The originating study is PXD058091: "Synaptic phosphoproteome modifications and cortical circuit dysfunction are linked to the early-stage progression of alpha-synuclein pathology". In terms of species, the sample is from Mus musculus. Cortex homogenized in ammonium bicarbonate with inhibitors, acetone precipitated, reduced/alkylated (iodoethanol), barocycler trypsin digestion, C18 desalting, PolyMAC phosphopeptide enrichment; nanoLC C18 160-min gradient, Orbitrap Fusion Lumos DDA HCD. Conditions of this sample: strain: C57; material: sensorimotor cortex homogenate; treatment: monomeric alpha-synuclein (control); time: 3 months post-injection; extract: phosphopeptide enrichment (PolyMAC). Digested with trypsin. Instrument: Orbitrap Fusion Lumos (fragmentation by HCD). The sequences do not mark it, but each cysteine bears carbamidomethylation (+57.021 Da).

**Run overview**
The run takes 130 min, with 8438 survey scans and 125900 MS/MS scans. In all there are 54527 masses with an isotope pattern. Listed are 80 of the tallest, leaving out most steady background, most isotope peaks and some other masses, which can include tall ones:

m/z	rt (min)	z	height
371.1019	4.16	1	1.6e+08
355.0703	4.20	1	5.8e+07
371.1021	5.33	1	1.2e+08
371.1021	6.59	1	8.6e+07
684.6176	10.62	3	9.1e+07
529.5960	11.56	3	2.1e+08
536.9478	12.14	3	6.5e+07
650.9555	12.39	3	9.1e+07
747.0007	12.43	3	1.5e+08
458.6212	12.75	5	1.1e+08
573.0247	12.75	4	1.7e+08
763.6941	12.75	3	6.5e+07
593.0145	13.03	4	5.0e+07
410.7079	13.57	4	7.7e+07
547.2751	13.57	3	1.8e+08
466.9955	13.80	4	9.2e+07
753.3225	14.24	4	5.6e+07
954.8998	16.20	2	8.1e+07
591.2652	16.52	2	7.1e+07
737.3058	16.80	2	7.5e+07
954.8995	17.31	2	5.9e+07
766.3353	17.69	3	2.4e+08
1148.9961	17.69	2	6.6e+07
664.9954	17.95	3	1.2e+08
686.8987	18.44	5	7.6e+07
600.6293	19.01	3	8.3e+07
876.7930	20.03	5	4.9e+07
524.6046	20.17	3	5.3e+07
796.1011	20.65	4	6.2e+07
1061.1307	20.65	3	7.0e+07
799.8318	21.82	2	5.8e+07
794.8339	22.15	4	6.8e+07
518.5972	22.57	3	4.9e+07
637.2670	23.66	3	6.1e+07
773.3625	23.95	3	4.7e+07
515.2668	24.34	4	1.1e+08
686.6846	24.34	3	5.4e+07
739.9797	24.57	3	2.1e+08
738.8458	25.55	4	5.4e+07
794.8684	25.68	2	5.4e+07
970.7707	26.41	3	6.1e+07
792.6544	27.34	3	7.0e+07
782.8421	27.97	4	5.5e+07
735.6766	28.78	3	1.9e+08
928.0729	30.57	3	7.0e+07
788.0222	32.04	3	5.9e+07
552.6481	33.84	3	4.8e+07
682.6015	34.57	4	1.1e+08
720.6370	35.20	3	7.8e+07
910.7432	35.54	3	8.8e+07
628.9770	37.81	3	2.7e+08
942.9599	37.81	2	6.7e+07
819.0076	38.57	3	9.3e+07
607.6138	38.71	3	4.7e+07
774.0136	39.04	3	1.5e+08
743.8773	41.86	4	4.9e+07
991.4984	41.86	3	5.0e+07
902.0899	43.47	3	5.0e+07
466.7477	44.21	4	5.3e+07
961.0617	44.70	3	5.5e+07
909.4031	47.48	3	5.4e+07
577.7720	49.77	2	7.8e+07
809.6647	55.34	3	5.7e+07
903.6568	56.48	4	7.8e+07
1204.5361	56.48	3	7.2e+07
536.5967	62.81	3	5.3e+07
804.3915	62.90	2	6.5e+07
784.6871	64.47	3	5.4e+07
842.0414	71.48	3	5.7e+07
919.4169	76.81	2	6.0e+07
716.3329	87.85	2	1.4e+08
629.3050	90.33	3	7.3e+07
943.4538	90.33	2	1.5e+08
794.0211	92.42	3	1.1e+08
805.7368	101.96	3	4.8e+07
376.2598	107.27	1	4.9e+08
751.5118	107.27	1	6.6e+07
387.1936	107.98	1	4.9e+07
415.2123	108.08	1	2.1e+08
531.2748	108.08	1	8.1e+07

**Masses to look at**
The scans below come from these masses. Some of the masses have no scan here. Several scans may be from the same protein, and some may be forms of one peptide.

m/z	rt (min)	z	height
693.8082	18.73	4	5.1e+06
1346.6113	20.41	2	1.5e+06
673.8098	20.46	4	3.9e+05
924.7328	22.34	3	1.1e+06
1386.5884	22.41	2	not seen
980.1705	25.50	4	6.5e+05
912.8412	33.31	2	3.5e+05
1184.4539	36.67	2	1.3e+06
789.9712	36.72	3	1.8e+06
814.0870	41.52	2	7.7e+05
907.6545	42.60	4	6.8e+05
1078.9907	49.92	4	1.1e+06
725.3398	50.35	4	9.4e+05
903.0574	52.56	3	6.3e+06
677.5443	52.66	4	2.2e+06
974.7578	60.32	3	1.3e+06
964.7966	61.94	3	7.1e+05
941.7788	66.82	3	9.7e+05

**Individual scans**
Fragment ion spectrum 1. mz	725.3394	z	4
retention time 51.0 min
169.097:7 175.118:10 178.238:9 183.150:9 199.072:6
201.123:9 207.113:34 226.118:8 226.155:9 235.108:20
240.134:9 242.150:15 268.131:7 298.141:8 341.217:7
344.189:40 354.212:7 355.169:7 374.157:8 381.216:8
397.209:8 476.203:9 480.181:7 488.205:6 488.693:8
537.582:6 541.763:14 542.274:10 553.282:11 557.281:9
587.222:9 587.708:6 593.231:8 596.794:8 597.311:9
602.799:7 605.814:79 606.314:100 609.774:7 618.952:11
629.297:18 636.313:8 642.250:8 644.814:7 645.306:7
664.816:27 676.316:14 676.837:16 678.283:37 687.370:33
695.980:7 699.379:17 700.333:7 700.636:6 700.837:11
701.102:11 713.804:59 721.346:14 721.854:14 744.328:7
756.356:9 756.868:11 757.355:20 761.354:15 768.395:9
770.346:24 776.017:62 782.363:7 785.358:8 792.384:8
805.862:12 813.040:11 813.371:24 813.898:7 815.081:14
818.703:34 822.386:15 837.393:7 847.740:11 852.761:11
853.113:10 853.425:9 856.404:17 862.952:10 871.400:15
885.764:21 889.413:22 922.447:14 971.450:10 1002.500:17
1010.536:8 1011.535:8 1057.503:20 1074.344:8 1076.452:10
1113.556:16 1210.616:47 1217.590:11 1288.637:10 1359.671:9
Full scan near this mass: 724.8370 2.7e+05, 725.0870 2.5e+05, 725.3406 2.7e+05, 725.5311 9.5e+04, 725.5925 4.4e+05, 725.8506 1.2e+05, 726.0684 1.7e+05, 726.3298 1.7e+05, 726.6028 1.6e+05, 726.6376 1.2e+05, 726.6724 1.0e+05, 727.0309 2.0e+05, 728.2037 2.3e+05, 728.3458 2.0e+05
First choice: HGVRPGT[+79.9663]PPTCDALAASQLQNEHSFK
Reliability: fairly high
Alternatives: none close
Source protein: Adhesion G protein-coupled receptor A1 (Adgra1, Q8C4G9)
Peaks accounted for:
344.19 b7-98^2
381.22 y3
476.20 b13^3
537.58 b15^3
629.30 y5-18
636.31 y11-17^2
644.81 y11^2
664.82 b13-98^2
678.28 b12^2
687.37 b7-98
700.84 precursor-98^4
713.80 b13^2
721.35 b14-98^2
721.85 b14-98^2+i
744.33 y6-17
756.87 b15-98^2
757.36 a7
761.35 y6
770.35 b14^2
785.36 b7
792.38 b16-98^2
805.86 b15^2
871.40 y7-18
889.41 y7
1002.50 y8
1057.50 y19^2
1217.59 y10
1288.64 y11
1359.67 y12

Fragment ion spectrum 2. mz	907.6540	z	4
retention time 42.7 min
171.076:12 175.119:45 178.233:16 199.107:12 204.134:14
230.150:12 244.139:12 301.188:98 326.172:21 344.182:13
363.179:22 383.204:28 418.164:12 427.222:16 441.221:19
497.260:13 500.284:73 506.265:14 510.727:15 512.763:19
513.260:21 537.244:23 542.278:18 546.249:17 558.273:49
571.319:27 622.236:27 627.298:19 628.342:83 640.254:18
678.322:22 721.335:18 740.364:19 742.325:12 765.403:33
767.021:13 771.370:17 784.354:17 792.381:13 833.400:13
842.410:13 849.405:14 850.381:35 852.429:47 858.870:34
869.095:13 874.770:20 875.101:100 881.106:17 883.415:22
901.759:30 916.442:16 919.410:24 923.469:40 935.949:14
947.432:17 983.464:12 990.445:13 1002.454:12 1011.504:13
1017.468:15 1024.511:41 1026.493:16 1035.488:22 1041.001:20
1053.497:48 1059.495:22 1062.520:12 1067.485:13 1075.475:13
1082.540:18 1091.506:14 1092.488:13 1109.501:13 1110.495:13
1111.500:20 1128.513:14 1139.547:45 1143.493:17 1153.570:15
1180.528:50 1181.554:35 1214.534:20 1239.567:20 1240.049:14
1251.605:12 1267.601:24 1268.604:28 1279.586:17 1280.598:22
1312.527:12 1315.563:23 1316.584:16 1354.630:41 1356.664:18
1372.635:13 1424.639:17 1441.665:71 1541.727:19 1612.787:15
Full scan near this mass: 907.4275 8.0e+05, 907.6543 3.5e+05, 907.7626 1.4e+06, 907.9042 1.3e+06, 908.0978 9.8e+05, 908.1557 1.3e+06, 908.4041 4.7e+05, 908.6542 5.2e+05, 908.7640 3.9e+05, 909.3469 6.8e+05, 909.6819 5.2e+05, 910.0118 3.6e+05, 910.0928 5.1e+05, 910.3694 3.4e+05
First choice: GDTSTTKPGAHPTLDANGDALGHTACLQDS[+79.9663]PCPGK
Reliability: fairly high
Alternatives: none close
Source protein: Adhesion G protein-coupled receptor A1 (Adgra1, Q8C4G9)
Peaks accounted for:
204.13 y2
301.19 y3
558.27 y5
627.30 y6-98
740.36 b15^2
742.33 y7-98
916.44 b10
983.46 y9-98
990.45 y19-98^2
1002.45 b21-17^2
1035.49 b11-18
1053.50 b11
1143.49 y10-98
1214.53 y11-98
1251.61 b13
1312.53 y11
1315.56 y12-98

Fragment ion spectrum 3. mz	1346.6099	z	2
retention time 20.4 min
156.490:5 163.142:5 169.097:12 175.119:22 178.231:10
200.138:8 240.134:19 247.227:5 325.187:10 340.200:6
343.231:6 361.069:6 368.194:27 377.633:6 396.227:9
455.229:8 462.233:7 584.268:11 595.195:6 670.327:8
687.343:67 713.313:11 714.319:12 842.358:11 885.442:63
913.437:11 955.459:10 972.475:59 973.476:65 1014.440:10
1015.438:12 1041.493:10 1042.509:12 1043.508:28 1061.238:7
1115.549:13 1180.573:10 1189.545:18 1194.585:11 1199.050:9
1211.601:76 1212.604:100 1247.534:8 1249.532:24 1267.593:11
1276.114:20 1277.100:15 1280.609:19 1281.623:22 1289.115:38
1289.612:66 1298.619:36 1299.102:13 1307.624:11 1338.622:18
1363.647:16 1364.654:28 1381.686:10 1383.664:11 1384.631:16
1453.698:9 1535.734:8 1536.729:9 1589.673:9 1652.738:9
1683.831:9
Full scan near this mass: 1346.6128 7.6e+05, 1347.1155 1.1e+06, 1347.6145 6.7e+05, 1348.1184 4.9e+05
First choice: AKPAAQSEEET[+79.9663]ATSPAASPTPQSAER
Reliability: very low
Alternatives: AKPAAQSEEETAT[+79.9663]SPAASPTPQSAER - very low; AKPAAQSEEETATS[+79.9663]PAASPTPQSAER - very low
Source protein: Eukaryotic translation initiation factor 3 subunit B (Eif3b, Q8JZQ9)
Peaks accounted for, taking the likeliest candidate:
175.12 y1
200.14 b2
240.13 internal-PAA
368.19 internal-PAAQ
462.23 y4
584.27 internal-PAAQSE
687.34 y6
885.44 y8
955.46 y9-17
972.48 y9
973.48 y9+i
1041.49 b10
1043.51 y10
1194.59 y12-17
1211.60 y12
1212.60 y12+i
1280.61 y13-18
1281.62 y13-17
1298.62 y13
1381.69 y14-18
1453.70 y15-17

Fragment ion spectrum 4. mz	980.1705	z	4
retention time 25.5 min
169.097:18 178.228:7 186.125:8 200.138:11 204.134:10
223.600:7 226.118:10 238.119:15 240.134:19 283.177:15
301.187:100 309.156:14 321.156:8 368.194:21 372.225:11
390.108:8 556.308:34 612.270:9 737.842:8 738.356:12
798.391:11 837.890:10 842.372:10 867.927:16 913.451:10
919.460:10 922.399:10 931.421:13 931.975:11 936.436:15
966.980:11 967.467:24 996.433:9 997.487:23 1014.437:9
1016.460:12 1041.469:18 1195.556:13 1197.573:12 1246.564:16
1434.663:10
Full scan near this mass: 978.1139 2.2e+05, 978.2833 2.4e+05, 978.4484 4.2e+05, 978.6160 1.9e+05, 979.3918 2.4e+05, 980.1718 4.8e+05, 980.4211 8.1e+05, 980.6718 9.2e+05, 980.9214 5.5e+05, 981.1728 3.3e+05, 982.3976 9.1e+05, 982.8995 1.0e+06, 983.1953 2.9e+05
First choice: AKPAAQSEEETATS[+79.9663]PAAS[+79.9663]PTPQSAERS[+79.9663]PSQEPSAPGK
Reliability: very low
Alternatives: AKPAAQSEEETATS[+79.9663]PAAS[+79.9663]PTPQS[+79.9663]AERSPSQEPSAPGK - very low; AKPAAQS[+79.9663]EEETATSPAAS[+79.9663]PTPQSAERS[+79.9663]PSQEPSAPGK - very low; AKPAAQS[+79.9663]EEETATS[+79.9663]PAASPTPQSAERS[+79.9663]PSQEPSAPGK - very low
Source protein: Eukaryotic translation initiation factor 3 subunit B (Eif3b, Q8JZQ9), if the peptide is right
Peaks accounted for, taking the likeliest candidate:
186.13 y2-18
200.14 b2
204.13 y2
226.12 internal-APG
240.13 internal-PAA
283.18 y3-18
301.19 y3
368.19 internal-PAAQ
372.23 y4
556.31 y6
867.93 y17-98^2
966.98 y19-98^2
997.49 y10
1041.47 b10
1195.56 b12-18

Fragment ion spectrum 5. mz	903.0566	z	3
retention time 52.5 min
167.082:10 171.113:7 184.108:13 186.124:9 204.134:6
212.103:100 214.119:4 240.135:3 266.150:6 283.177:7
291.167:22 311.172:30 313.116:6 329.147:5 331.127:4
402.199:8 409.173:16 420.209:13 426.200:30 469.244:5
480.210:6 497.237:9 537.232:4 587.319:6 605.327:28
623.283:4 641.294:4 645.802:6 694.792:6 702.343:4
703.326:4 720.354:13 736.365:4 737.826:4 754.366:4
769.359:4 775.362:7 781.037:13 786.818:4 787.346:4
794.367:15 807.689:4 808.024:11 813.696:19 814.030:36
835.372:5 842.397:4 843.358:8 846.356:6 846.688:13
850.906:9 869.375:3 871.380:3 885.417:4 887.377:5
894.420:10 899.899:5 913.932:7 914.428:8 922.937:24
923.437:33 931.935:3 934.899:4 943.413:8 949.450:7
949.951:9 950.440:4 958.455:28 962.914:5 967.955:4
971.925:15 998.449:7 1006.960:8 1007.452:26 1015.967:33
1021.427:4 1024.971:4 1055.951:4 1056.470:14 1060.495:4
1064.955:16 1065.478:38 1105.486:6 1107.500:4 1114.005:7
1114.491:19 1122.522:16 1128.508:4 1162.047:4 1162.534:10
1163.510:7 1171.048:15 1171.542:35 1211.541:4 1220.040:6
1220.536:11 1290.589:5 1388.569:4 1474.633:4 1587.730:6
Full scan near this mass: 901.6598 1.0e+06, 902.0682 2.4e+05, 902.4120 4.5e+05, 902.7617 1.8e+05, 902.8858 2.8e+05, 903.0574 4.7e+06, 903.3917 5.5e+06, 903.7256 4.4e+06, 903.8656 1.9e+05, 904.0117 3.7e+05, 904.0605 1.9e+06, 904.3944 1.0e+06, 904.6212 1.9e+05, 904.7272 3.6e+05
First choice: AVPNVDAGSIIS[+79.9663]DTERS[+79.9663]DDGKESGK
Reliability: fairly high
Alternatives: AVPNVDAGSIIS[+79.9663]DT[+79.9663]ERSDDGKESGK - very low
Source protein: Neurobeachin (Nbea, Q9EPN1)
Peaks accounted for, taking the likeliest candidate:
171.11 b2
186.12 y2-18
204.13 y2
291.17 y3
311.17 internal-VPN
329.15 internal-NVD
331.13 internal-DAGS
402.20 y4-18
420.21 y4
426.20 internal-PNVD
497.24 internal-PNVDA
587.32 y6-18
605.33 y6
645.80 y12-98^2
694.79 y12^2
702.34 y7-18
703.33 y7-17
720.35 y7
786.82 y14-98^2
794.37 b9-17
843.36 y15-98^2
846.36 y23^3
846.69 y23^3+i
899.90 y16-98^2
943.41 y17-98^2
971.93 y18-98^2
1007.45 y19-98^2
1060.50 y10-98
1064.96 y20-98^2
1114.49 y21-98^2
1220.04 y23-98^2
1220.54 y23-98^2+i
1290.59 y12-98
1388.57 y12

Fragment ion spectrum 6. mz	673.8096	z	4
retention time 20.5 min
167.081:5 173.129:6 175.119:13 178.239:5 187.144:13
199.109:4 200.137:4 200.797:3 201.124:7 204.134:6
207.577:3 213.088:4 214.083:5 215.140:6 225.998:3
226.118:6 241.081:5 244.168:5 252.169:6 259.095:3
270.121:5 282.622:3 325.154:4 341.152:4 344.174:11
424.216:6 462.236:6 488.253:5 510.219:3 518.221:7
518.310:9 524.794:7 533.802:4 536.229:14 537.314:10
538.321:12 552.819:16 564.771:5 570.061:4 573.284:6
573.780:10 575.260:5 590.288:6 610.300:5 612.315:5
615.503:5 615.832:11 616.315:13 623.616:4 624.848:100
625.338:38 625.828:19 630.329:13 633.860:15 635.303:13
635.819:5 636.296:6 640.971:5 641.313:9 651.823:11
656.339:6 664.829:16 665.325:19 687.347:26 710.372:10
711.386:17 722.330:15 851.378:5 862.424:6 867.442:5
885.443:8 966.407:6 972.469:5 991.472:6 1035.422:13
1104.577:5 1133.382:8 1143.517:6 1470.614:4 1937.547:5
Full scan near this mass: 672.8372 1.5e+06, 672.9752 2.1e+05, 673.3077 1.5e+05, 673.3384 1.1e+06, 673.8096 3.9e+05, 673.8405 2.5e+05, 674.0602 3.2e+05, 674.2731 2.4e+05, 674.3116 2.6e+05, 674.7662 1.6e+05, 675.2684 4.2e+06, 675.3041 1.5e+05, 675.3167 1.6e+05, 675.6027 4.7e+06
First choice: AKPAAQSEEETATS[+79.9663]PAASPTPQSAER
Reliability: low
Alternatives: AKPAAQS[+79.9663]EEETATSPAASPTPQSAER - very low; AKPAAQSEEET[+79.9663]ATSPAASPTPQSAER - very low; AKPAAQSEEETAT[+79.9663]SPAASPTPQSAER - very low
Source protein: Eukaryotic translation initiation factor 3 subunit B (Eif3b, Q8JZQ9)
Peaks accounted for, taking the likeliest candidate:
175.12 y1
200.14 b2
344.17 y6^2
462.24 y4
590.29 y5
687.35 y6
867.44 y8-18
885.44 y8
972.47 y9

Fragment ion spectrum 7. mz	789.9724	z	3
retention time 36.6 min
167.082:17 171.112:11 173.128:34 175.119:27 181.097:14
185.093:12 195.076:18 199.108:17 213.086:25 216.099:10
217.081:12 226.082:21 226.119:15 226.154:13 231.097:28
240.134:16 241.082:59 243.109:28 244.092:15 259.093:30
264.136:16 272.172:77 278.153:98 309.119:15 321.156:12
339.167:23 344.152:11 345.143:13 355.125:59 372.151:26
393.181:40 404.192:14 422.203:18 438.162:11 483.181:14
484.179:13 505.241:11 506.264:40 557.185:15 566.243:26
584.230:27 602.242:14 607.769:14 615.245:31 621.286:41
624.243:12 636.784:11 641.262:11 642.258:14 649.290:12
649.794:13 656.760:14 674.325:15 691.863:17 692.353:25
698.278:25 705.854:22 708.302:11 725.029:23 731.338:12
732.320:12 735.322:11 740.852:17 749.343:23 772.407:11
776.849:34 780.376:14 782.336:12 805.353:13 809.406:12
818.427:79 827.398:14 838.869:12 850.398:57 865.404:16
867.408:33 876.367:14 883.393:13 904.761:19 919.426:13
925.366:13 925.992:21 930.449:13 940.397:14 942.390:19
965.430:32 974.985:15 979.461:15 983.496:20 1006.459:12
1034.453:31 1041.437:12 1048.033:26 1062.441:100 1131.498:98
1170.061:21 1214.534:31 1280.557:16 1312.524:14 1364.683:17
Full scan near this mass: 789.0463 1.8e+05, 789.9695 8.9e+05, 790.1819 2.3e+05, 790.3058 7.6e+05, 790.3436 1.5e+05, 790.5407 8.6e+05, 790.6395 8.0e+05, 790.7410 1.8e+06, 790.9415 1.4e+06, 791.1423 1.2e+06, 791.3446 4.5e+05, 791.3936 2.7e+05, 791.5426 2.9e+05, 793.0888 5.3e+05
First choice: EENQTGPTTT[+79.9663]PS[+79.9663]DTQDLDMK
Reliability: fairly high
Alternatives: EENQTGPT[+79.9663]TTPS[+79.9663]DTQDLDMK - very low
Source protein: Paralemmin-1 (Palm, Q9Z0P4)
Peaks accounted for, taking the likeliest candidate:
231.10 a2
241.08 b2-18
259.09 b2
278.15 y2
345.14 a3
355.13 b3-18
372.15 internal-ENQ
393.18 y3
483.18 b4-18
506.26 y4
584.23 b5-18
602.24 b5
615.25 y10^2
621.29 y5
656.76 y11-98^2
731.34 y6-18
732.32 y6-17
749.34 y6
850.40 y7
940.40 b9-18
965.43 y8
1034.45 y9-98
1131.50 y10-98
1312.52 y11-98

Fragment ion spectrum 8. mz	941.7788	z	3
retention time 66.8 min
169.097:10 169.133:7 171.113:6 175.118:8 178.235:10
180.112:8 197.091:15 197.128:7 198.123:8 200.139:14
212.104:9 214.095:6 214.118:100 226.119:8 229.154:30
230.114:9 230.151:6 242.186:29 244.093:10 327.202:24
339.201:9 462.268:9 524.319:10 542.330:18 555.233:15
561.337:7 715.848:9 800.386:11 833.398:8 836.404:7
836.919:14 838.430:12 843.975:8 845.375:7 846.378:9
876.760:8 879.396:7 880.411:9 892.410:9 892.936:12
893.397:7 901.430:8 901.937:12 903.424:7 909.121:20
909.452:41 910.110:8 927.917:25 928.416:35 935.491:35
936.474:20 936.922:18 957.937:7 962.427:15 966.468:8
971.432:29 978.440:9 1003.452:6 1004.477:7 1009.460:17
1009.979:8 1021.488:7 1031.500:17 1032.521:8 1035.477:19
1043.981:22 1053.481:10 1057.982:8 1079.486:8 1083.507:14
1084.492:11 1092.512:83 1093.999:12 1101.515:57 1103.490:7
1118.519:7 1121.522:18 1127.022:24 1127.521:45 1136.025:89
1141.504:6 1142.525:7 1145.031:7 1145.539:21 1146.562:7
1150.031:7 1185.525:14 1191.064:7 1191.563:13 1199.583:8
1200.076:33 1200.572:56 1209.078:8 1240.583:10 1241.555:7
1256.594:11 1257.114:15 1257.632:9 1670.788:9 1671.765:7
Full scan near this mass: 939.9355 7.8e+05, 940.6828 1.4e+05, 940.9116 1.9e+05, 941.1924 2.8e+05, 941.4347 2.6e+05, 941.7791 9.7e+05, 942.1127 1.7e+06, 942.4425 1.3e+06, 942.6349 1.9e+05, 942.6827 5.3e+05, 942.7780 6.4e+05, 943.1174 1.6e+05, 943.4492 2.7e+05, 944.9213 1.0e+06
First choice: no confident match

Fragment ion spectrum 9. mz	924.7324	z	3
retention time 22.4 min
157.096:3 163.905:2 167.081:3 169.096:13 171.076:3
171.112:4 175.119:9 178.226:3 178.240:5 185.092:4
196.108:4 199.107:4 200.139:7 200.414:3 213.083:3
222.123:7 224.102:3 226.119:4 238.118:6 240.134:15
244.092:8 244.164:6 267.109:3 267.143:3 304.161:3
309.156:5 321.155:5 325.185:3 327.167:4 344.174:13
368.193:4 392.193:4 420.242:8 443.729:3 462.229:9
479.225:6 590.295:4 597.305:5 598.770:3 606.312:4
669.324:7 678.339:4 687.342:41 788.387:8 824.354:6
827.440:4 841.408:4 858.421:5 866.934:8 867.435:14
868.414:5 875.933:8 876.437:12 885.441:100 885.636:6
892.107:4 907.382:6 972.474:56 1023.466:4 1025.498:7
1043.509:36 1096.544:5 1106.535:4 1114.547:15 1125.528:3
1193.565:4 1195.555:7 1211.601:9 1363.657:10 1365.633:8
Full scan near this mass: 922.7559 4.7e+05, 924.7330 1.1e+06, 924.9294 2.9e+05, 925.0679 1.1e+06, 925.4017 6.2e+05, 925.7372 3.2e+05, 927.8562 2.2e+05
First choice: AKPAAQS[+79.9663]EEETATS[+79.9663]PAASPTPQSAER
Reliability: medium
Alternatives: AKPAAQS[+79.9663]EEETAT[+79.9663]SPAASPTPQSAER - very low; AKPAAQSEEET[+79.9663]ATS[+79.9663]PAASPTPQSAER - very low; AKPAAQSEEETAT[+79.9663]S[+79.9663]PAASPTPQSAER - very low
Source protein: Eukaryotic translation initiation factor 3 subunit B (Eif3b, Q8JZQ9)
Peaks accounted for, taking the likeliest candidate:
157.10 internal-SP-28
167.08 internal-SP-18
169.10 internal-PA
171.11 internal-PT-28
175.12 y1
185.09 internal-SP
199.11 internal-PT
200.14 b2
226.12 internal-PQ
240.13 internal-PAA
304.16 y2
309.16 internal-TPQ-18
327.17 internal-TPQ
344.17 y6^2
368.19 internal-PAAQ
462.23 y4
687.34 y6
788.39 y7
867.44 y8-18
868.41 y8-17
885.44 y8
972.47 y9
1023.47 b10-98
1025.50 y10-18
1043.51 y10
1096.54 y11-18
1114.55 y11
1195.56 b12-98
1211.60 y12

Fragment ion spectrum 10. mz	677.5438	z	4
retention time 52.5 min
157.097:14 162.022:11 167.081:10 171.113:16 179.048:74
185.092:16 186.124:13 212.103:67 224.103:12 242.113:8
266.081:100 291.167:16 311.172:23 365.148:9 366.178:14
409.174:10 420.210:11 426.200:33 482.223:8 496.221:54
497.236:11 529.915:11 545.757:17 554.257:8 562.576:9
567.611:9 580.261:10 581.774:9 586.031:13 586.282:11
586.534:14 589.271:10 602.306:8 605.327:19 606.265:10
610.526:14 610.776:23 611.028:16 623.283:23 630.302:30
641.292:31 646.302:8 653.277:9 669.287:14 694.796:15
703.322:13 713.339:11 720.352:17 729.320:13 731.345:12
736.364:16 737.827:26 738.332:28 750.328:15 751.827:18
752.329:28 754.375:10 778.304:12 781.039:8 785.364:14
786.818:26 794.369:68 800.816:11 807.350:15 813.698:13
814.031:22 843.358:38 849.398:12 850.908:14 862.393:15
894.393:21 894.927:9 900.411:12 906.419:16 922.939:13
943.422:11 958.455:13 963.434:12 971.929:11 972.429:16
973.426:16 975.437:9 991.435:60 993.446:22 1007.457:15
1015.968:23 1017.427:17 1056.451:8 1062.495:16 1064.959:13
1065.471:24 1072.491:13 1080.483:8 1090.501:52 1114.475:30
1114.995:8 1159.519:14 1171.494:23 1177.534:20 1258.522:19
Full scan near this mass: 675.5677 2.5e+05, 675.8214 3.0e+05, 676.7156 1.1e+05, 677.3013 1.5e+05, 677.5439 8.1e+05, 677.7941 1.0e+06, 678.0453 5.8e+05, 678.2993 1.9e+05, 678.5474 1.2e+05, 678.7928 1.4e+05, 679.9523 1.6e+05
The same neutral mass as scan 5, at another charge and at about the same time. Shared peaks include that scan's b2, y3, y4, y6, y7 and y12^2.
First choice: AVPNVDAGSIIS[+79.9663]DTERS[+79.9663]DDGKESGK
Reliability: low
Alternatives: AVPNVDAGSIIS[+79.9663]DT[+79.9663]ERSDDGKESGK - low
Source protein: Neurobeachin (Nbea, Q9EPN1)
Peaks accounted for, taking the likeliest candidate:
171.11 b2
186.12 y2-18
291.17 y3
420.21 y4
605.33 y6
694.80 y12^2
703.32 y7-17
720.35 y7
786.82 y14-98^2
794.37 b9-17
843.36 y15-98^2
943.42 y17-98^2
971.93 y18-98^2
972.43 y18-98^2+i
1064.96 y20-98^2

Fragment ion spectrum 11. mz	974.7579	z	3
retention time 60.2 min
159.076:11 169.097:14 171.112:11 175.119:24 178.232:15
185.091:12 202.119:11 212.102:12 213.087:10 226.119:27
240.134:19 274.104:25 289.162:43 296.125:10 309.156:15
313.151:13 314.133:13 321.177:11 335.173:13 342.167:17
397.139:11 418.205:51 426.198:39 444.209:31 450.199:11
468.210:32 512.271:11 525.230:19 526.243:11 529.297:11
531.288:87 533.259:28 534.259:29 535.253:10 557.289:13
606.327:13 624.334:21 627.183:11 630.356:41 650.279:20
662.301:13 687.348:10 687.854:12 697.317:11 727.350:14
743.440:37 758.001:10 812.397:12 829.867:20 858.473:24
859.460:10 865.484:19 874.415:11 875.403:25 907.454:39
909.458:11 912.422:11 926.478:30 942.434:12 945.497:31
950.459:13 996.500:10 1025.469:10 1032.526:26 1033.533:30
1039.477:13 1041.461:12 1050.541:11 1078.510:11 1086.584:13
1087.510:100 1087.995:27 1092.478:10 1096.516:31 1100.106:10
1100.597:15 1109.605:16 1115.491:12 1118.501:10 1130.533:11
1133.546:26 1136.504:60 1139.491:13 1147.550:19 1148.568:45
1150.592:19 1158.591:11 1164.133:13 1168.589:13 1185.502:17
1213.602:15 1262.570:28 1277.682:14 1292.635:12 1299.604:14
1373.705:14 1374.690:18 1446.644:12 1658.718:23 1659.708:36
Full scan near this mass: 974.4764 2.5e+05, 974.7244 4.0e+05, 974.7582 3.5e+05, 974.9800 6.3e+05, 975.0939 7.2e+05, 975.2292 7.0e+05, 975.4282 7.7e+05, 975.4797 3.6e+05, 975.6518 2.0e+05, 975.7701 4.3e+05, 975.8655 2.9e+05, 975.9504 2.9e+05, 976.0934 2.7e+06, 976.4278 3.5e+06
First choice: LTGPSSVGPGPTDPDS[+79.9663]DDDSSDLVIENR
Reliability: medium
Alternatives: none close
Source protein: Partitioning defective 6 homolog alpha (Pard6a, Q9Z101), if the peptide is right
Peaks accounted for:
175.12 y1
212.10 internal-GPG
289.16 y2
296.13 internal-PTD-18
309.16 internal-GPGP
314.13 internal-PTD
418.21 y3
468.21 internal-PGPTD
531.29 y4
624.33 b7-18
630.36 y5
743.44 y6
829.87 y15-98^2
858.47 y7
945.50 y8
1032.53 y9
1033.53 b12-18
1130.53 y10-17
1147.55 y10
1148.57 b13-18
1262.57 y11
1446.64 y13-98
1658.72 y15-98
1659.71 y15-98+i

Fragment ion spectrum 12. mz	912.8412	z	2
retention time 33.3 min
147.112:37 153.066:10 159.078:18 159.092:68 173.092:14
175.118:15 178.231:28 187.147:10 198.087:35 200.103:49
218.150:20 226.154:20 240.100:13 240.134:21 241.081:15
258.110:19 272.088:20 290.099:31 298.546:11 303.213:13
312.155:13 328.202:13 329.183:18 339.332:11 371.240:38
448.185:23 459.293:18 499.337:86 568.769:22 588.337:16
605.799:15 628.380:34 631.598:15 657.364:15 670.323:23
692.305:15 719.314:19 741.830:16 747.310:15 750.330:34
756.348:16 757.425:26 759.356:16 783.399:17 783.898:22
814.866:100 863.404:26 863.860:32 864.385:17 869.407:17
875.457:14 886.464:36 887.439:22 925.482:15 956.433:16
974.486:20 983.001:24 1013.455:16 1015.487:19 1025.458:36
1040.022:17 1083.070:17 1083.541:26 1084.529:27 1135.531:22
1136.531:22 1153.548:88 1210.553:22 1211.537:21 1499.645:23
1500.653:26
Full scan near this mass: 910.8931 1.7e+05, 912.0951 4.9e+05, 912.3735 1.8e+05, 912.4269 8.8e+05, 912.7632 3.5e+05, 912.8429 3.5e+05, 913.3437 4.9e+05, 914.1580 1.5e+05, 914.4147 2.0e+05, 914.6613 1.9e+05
First choice: SSDWS[+79.9663]S[+79.9663]EEEEPVRK
Reliability: fairly high
Alternatives: none close
Source protein: Atlastin-1 (Atl1, Q8BH66)
Peaks accounted for:
147.11 y1
159.09 W immonium
272.09 b3-18
290.10 b3
303.21 y2
499.34 y4
628.38 y5
719.31 y11-98^2
757.43 y6
863.86 precursor-98^2
886.46 y7
1015.49 y8
1084.53 y9-98

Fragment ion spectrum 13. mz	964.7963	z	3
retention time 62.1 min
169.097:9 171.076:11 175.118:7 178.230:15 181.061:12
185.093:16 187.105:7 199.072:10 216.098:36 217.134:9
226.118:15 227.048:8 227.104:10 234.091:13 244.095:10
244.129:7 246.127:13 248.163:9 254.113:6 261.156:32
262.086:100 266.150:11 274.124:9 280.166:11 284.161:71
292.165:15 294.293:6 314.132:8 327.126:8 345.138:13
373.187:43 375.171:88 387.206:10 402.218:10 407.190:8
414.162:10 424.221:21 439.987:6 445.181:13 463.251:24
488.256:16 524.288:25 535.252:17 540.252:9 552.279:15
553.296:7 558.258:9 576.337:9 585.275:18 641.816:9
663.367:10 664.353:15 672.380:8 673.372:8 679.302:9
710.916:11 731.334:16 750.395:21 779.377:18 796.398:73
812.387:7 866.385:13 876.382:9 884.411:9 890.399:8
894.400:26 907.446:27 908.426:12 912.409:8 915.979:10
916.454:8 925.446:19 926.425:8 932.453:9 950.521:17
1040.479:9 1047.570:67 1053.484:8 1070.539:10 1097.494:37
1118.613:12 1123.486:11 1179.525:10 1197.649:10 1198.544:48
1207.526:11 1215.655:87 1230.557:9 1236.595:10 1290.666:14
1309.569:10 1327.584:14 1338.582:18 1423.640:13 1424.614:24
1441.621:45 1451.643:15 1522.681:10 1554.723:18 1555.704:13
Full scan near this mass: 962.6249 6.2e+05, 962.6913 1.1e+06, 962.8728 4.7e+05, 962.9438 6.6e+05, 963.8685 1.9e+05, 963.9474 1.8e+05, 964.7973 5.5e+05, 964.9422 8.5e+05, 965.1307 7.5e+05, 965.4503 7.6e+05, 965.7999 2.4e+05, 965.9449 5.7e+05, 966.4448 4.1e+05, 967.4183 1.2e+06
First choice: SQESLTEHPS[+79.9663]EMLKPAPSISSISQTK
Reliability: low
Alternatives: SQES[+79.9663]LTEHPSEMLKPAPSISSISQTK - very low; SQESLT[+79.9663]EHPSEMLKPAPSISSISQTK - very low
Source protein: Neurobeachin (Nbea, Q9EPN1)
Peaks accounted for, taking the likeliest candidate:
199.07 b2-17
216.10 b2
248.16 y2
266.15 internal-PAP
327.13 b3-18
345.14 b3
414.16 b4-18
463.25 y4
524.29 y10^2
553.30 internal-PAPSIS
576.34 y5
663.37 y6
672.38 y13^2
750.40 y7
884.41 a8
894.40 b8-18
912.41 b8
950.52 y9
1047.57 y10
1118.61 y11
1197.65 y12-18
1207.53 b11-98
1215.66 y12
1338.58 b12-98
1451.64 b13-98
Probable second peptide in the scan: TCLLNETGDEPFQYKN [z=2] - y2 261.16, b2 262.09, b3 375.17, y3 424.22, b4 488.26, y4 552.28, b6 731.33, y6 796.40, y7 925.45, y9 1097.49, y10 1198.54, y11 1327.58, y12 1441.62

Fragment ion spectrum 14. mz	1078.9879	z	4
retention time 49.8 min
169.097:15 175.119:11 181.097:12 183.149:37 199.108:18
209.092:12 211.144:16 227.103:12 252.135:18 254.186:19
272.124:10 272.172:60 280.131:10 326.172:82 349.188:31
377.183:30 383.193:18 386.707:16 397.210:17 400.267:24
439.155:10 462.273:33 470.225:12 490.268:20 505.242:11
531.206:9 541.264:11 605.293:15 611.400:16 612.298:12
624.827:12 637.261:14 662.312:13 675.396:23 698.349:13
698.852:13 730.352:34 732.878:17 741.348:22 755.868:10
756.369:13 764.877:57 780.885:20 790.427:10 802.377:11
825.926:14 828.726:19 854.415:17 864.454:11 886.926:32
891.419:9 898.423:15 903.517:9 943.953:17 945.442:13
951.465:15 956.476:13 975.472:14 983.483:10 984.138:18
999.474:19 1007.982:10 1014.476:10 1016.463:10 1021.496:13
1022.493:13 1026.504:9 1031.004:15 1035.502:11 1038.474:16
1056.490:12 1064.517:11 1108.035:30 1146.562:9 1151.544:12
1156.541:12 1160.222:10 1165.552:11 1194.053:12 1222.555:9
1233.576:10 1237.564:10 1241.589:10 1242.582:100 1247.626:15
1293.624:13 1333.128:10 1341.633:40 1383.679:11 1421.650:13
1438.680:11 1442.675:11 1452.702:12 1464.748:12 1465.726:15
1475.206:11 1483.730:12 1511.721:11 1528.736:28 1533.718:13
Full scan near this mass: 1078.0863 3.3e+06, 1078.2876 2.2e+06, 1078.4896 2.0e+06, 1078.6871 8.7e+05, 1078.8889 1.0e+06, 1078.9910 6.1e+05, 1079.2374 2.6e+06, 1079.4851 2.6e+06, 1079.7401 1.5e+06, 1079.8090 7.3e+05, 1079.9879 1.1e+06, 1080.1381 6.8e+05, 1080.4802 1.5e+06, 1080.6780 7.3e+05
First choice: EPAPLN[+0.9840]GSAAELPAT[+79.9663]KEENQTGPTT[+79.9663]TPSDTQDLDM[+15.9949]KKPR
Reliability: very low
Alternatives: EPAPLNGSAAELPAT[+79.9663]KEENQTGPTTTPS[+79.9663]DTQDLDM[+15.9949]KKPR selected as M+1 - very low; EPAPLNGS[+79.9663]AAELPATKEENQTGPTTTPS[+79.9663]DTQDLDM[+15.9949]KKPR selected as M+1 - very low; EPAPLNGSAAELPATKEENQTGPTTT[+79.9663]PS[+79.9663]DTQDLDM[+15.9949]KKPR selected as M+1 - very low
Source protein: Paralemmin-1 (Palm, Q9Z0P4), if the peptide is right
Peaks accounted for, taking the likeliest candidate:
175.12 y1
199.11 a2
209.09 b2-18
227.10 b2
272.12 internal-AAE
272.17 y2
280.13 b3-18
326.17 internal-PLN[+0.9840]
377.18 b4-18
383.19 internal-PLN[+0.9840]G
386.71 y6-18^2
397.21 internal-APLN[+0.9840]
400.27 y3
470.23 internal-PLN[+0.9840]GS
490.27 b5-18
541.26 internal-PLN[+0.9840]GSA
605.29 b6-18
611.40 y5-64
662.31 b7-18
675.40 y5
764.88 y13-18^2
790.43 y6
891.42 b10-18
903.52 y7
1038.47 b11
1108.04 y20-98^2
1528.74 y13-18

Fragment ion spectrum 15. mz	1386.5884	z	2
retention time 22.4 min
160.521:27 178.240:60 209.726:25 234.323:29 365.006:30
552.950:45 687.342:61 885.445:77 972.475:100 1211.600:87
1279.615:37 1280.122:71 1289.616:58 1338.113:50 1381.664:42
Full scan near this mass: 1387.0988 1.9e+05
First choice: AKPAAQS[+79.9663]EEETATS[+79.9663]PAASPTPQSAER
Reliability: very low
Alternatives: AKPAAQSEEET[+79.9663]ATS[+79.9663]PAASPTPQSAER - very low
Source protein: Eukaryotic translation initiation factor 3 subunit B (Eif3b, Q8JZQ9), if the peptide is right
Peaks accounted for, taking the likeliest candidate:
687.34 y6
885.45 y8
972.48 y9
1211.60 y12
1381.66 y14-98

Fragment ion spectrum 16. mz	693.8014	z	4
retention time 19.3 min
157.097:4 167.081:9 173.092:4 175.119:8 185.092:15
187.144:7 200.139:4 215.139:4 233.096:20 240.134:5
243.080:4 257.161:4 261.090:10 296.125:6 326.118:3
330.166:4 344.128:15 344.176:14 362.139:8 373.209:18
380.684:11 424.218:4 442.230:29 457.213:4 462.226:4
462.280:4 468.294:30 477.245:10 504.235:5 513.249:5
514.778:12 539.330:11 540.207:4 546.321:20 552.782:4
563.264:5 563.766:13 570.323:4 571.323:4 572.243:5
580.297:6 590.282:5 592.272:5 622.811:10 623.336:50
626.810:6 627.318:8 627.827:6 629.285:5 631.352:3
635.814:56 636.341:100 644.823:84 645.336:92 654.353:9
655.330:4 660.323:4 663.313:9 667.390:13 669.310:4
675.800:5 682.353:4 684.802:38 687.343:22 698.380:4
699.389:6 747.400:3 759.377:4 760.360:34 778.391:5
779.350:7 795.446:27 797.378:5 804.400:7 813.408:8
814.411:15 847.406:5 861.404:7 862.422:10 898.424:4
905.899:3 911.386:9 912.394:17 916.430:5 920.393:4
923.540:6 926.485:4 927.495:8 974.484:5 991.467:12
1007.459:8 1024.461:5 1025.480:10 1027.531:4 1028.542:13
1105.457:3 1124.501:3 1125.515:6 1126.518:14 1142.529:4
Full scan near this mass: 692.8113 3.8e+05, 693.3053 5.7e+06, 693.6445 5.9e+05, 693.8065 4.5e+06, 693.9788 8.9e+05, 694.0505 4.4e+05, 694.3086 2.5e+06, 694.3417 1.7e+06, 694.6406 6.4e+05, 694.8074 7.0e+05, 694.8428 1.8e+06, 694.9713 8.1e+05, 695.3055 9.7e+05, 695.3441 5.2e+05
First choice: AKPAAQSEEETATS[+79.9663]PAAS[+79.9663]PTPQSAER
Reliability: low
Alternatives: AKPAAQSEEETAT[+79.9663]SPAAS[+79.9663]PTPQSAER - very low; AKPAAQSEEETATSPAAS[+79.9663]PT[+79.9663]PQSAER - very low; AKPAAQSEEETAT[+79.9663]S[+79.9663]PAASPTPQSAER - very low
Source protein: Eukaryotic translation initiation factor 3 subunit B (Eif3b, Q8JZQ9)
Peaks accounted for, taking the likeliest candidate:
175.12 y1
200.14 b2
344.18 y6^2
462.23 y4
513.25 y10-98^2
563.26 b11-17^2
590.28 y5
636.34 b7-18
654.35 b7
669.31 precursor-98^4
687.34 y6
1024.46 b10-17
1105.46 y10-18
1124.50 b11-18
1125.52 b11-17
1142.53 b11

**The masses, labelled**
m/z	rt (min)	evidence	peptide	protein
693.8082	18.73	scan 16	AKPAAQSEEETATS[+79.9663]PAAS[+79.9663]PTPQSAER (site uncertain)	Eif3b
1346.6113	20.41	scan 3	AKPAAQSEEET[+79.9663]ATSPAASPTPQSAER (site uncertain)	Eif3b
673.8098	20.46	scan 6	AKPAAQSEEETATS[+79.9663]PAASPTPQSAER (site uncertain)	Eif3b
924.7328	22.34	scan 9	AKPAAQS[+79.9663]EEETATS[+79.9663]PAASPTPQSAER (site uncertain)	Eif3b
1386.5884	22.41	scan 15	AKPAAQS[+79.9663]EEETATS[+79.9663]PAASPTPQSAER (only a guess)	Eif3b, if the peptide is right
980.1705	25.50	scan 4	AKPAAQSEEETATS[+79.9663]PAAS[+79.9663]PTPQSAERS[+79.9663]PSQEPSAPGK (only a guess)	Eif3b, if the peptide is right
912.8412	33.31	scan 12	SSDWS[+79.9663]S[+79.9663]EEEEPVRK	Atl1
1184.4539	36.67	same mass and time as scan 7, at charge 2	EENQTGPTTT[+79.9663]PS[+79.9663]DTQDLDMK (site uncertain)	Palm
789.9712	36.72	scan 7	EENQTGPTTT[+79.9663]PS[+79.9663]DTQDLDMK (site uncertain)	Palm
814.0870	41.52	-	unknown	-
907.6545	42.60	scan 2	GDTSTTKPGAHPTLDANGDALGHTACLQDS[+79.9663]PCPGK	Adgra1
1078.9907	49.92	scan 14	EPAPLN[+0.9840]GSAAELPAT[+79.9663]KEENQTGPTT[+79.9663]TPSDTQDLDM[+15.9949]KKPR (only a guess)	Palm, if the peptide is right
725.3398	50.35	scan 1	HGVRPGT[+79.9663]PPTCDALAASQLQNEHSFK	Adgra1
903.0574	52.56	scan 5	AVPNVDAGSIIS[+79.9663]DTERS[+79.9663]DDGKESGK (site uncertain)	Nbea
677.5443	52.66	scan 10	AVPNVDAGSIIS[+79.9663]DTERS[+79.9663]DDGKESGK (site uncertain)	Nbea
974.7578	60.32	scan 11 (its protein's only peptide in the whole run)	LTGPSSVGPGPTDPDS[+79.9663]DDDSSDLVIENR (uncertain)	Pard6a, if the peptide is right (rests on one peptide)
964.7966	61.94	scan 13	SQESLTEHPS[+79.9663]EMLKPAPSISSISQTK (site uncertain)	Nbea
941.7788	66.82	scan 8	unknown	-

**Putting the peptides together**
- Scans 1 and 2: 2 peptides of Adhesion G protein-coupled receptor A1 (Adgra1, Q8C4G9). These scans cover residues 233-258 and 330-364 of its 578 residues.
- Scans 5, 10 and 13: 2 peptides of Neurobeachin (Nbea, Q9EPN1). These scans cover residues 1241-1265 and 1704-1729 of its 2936 residues.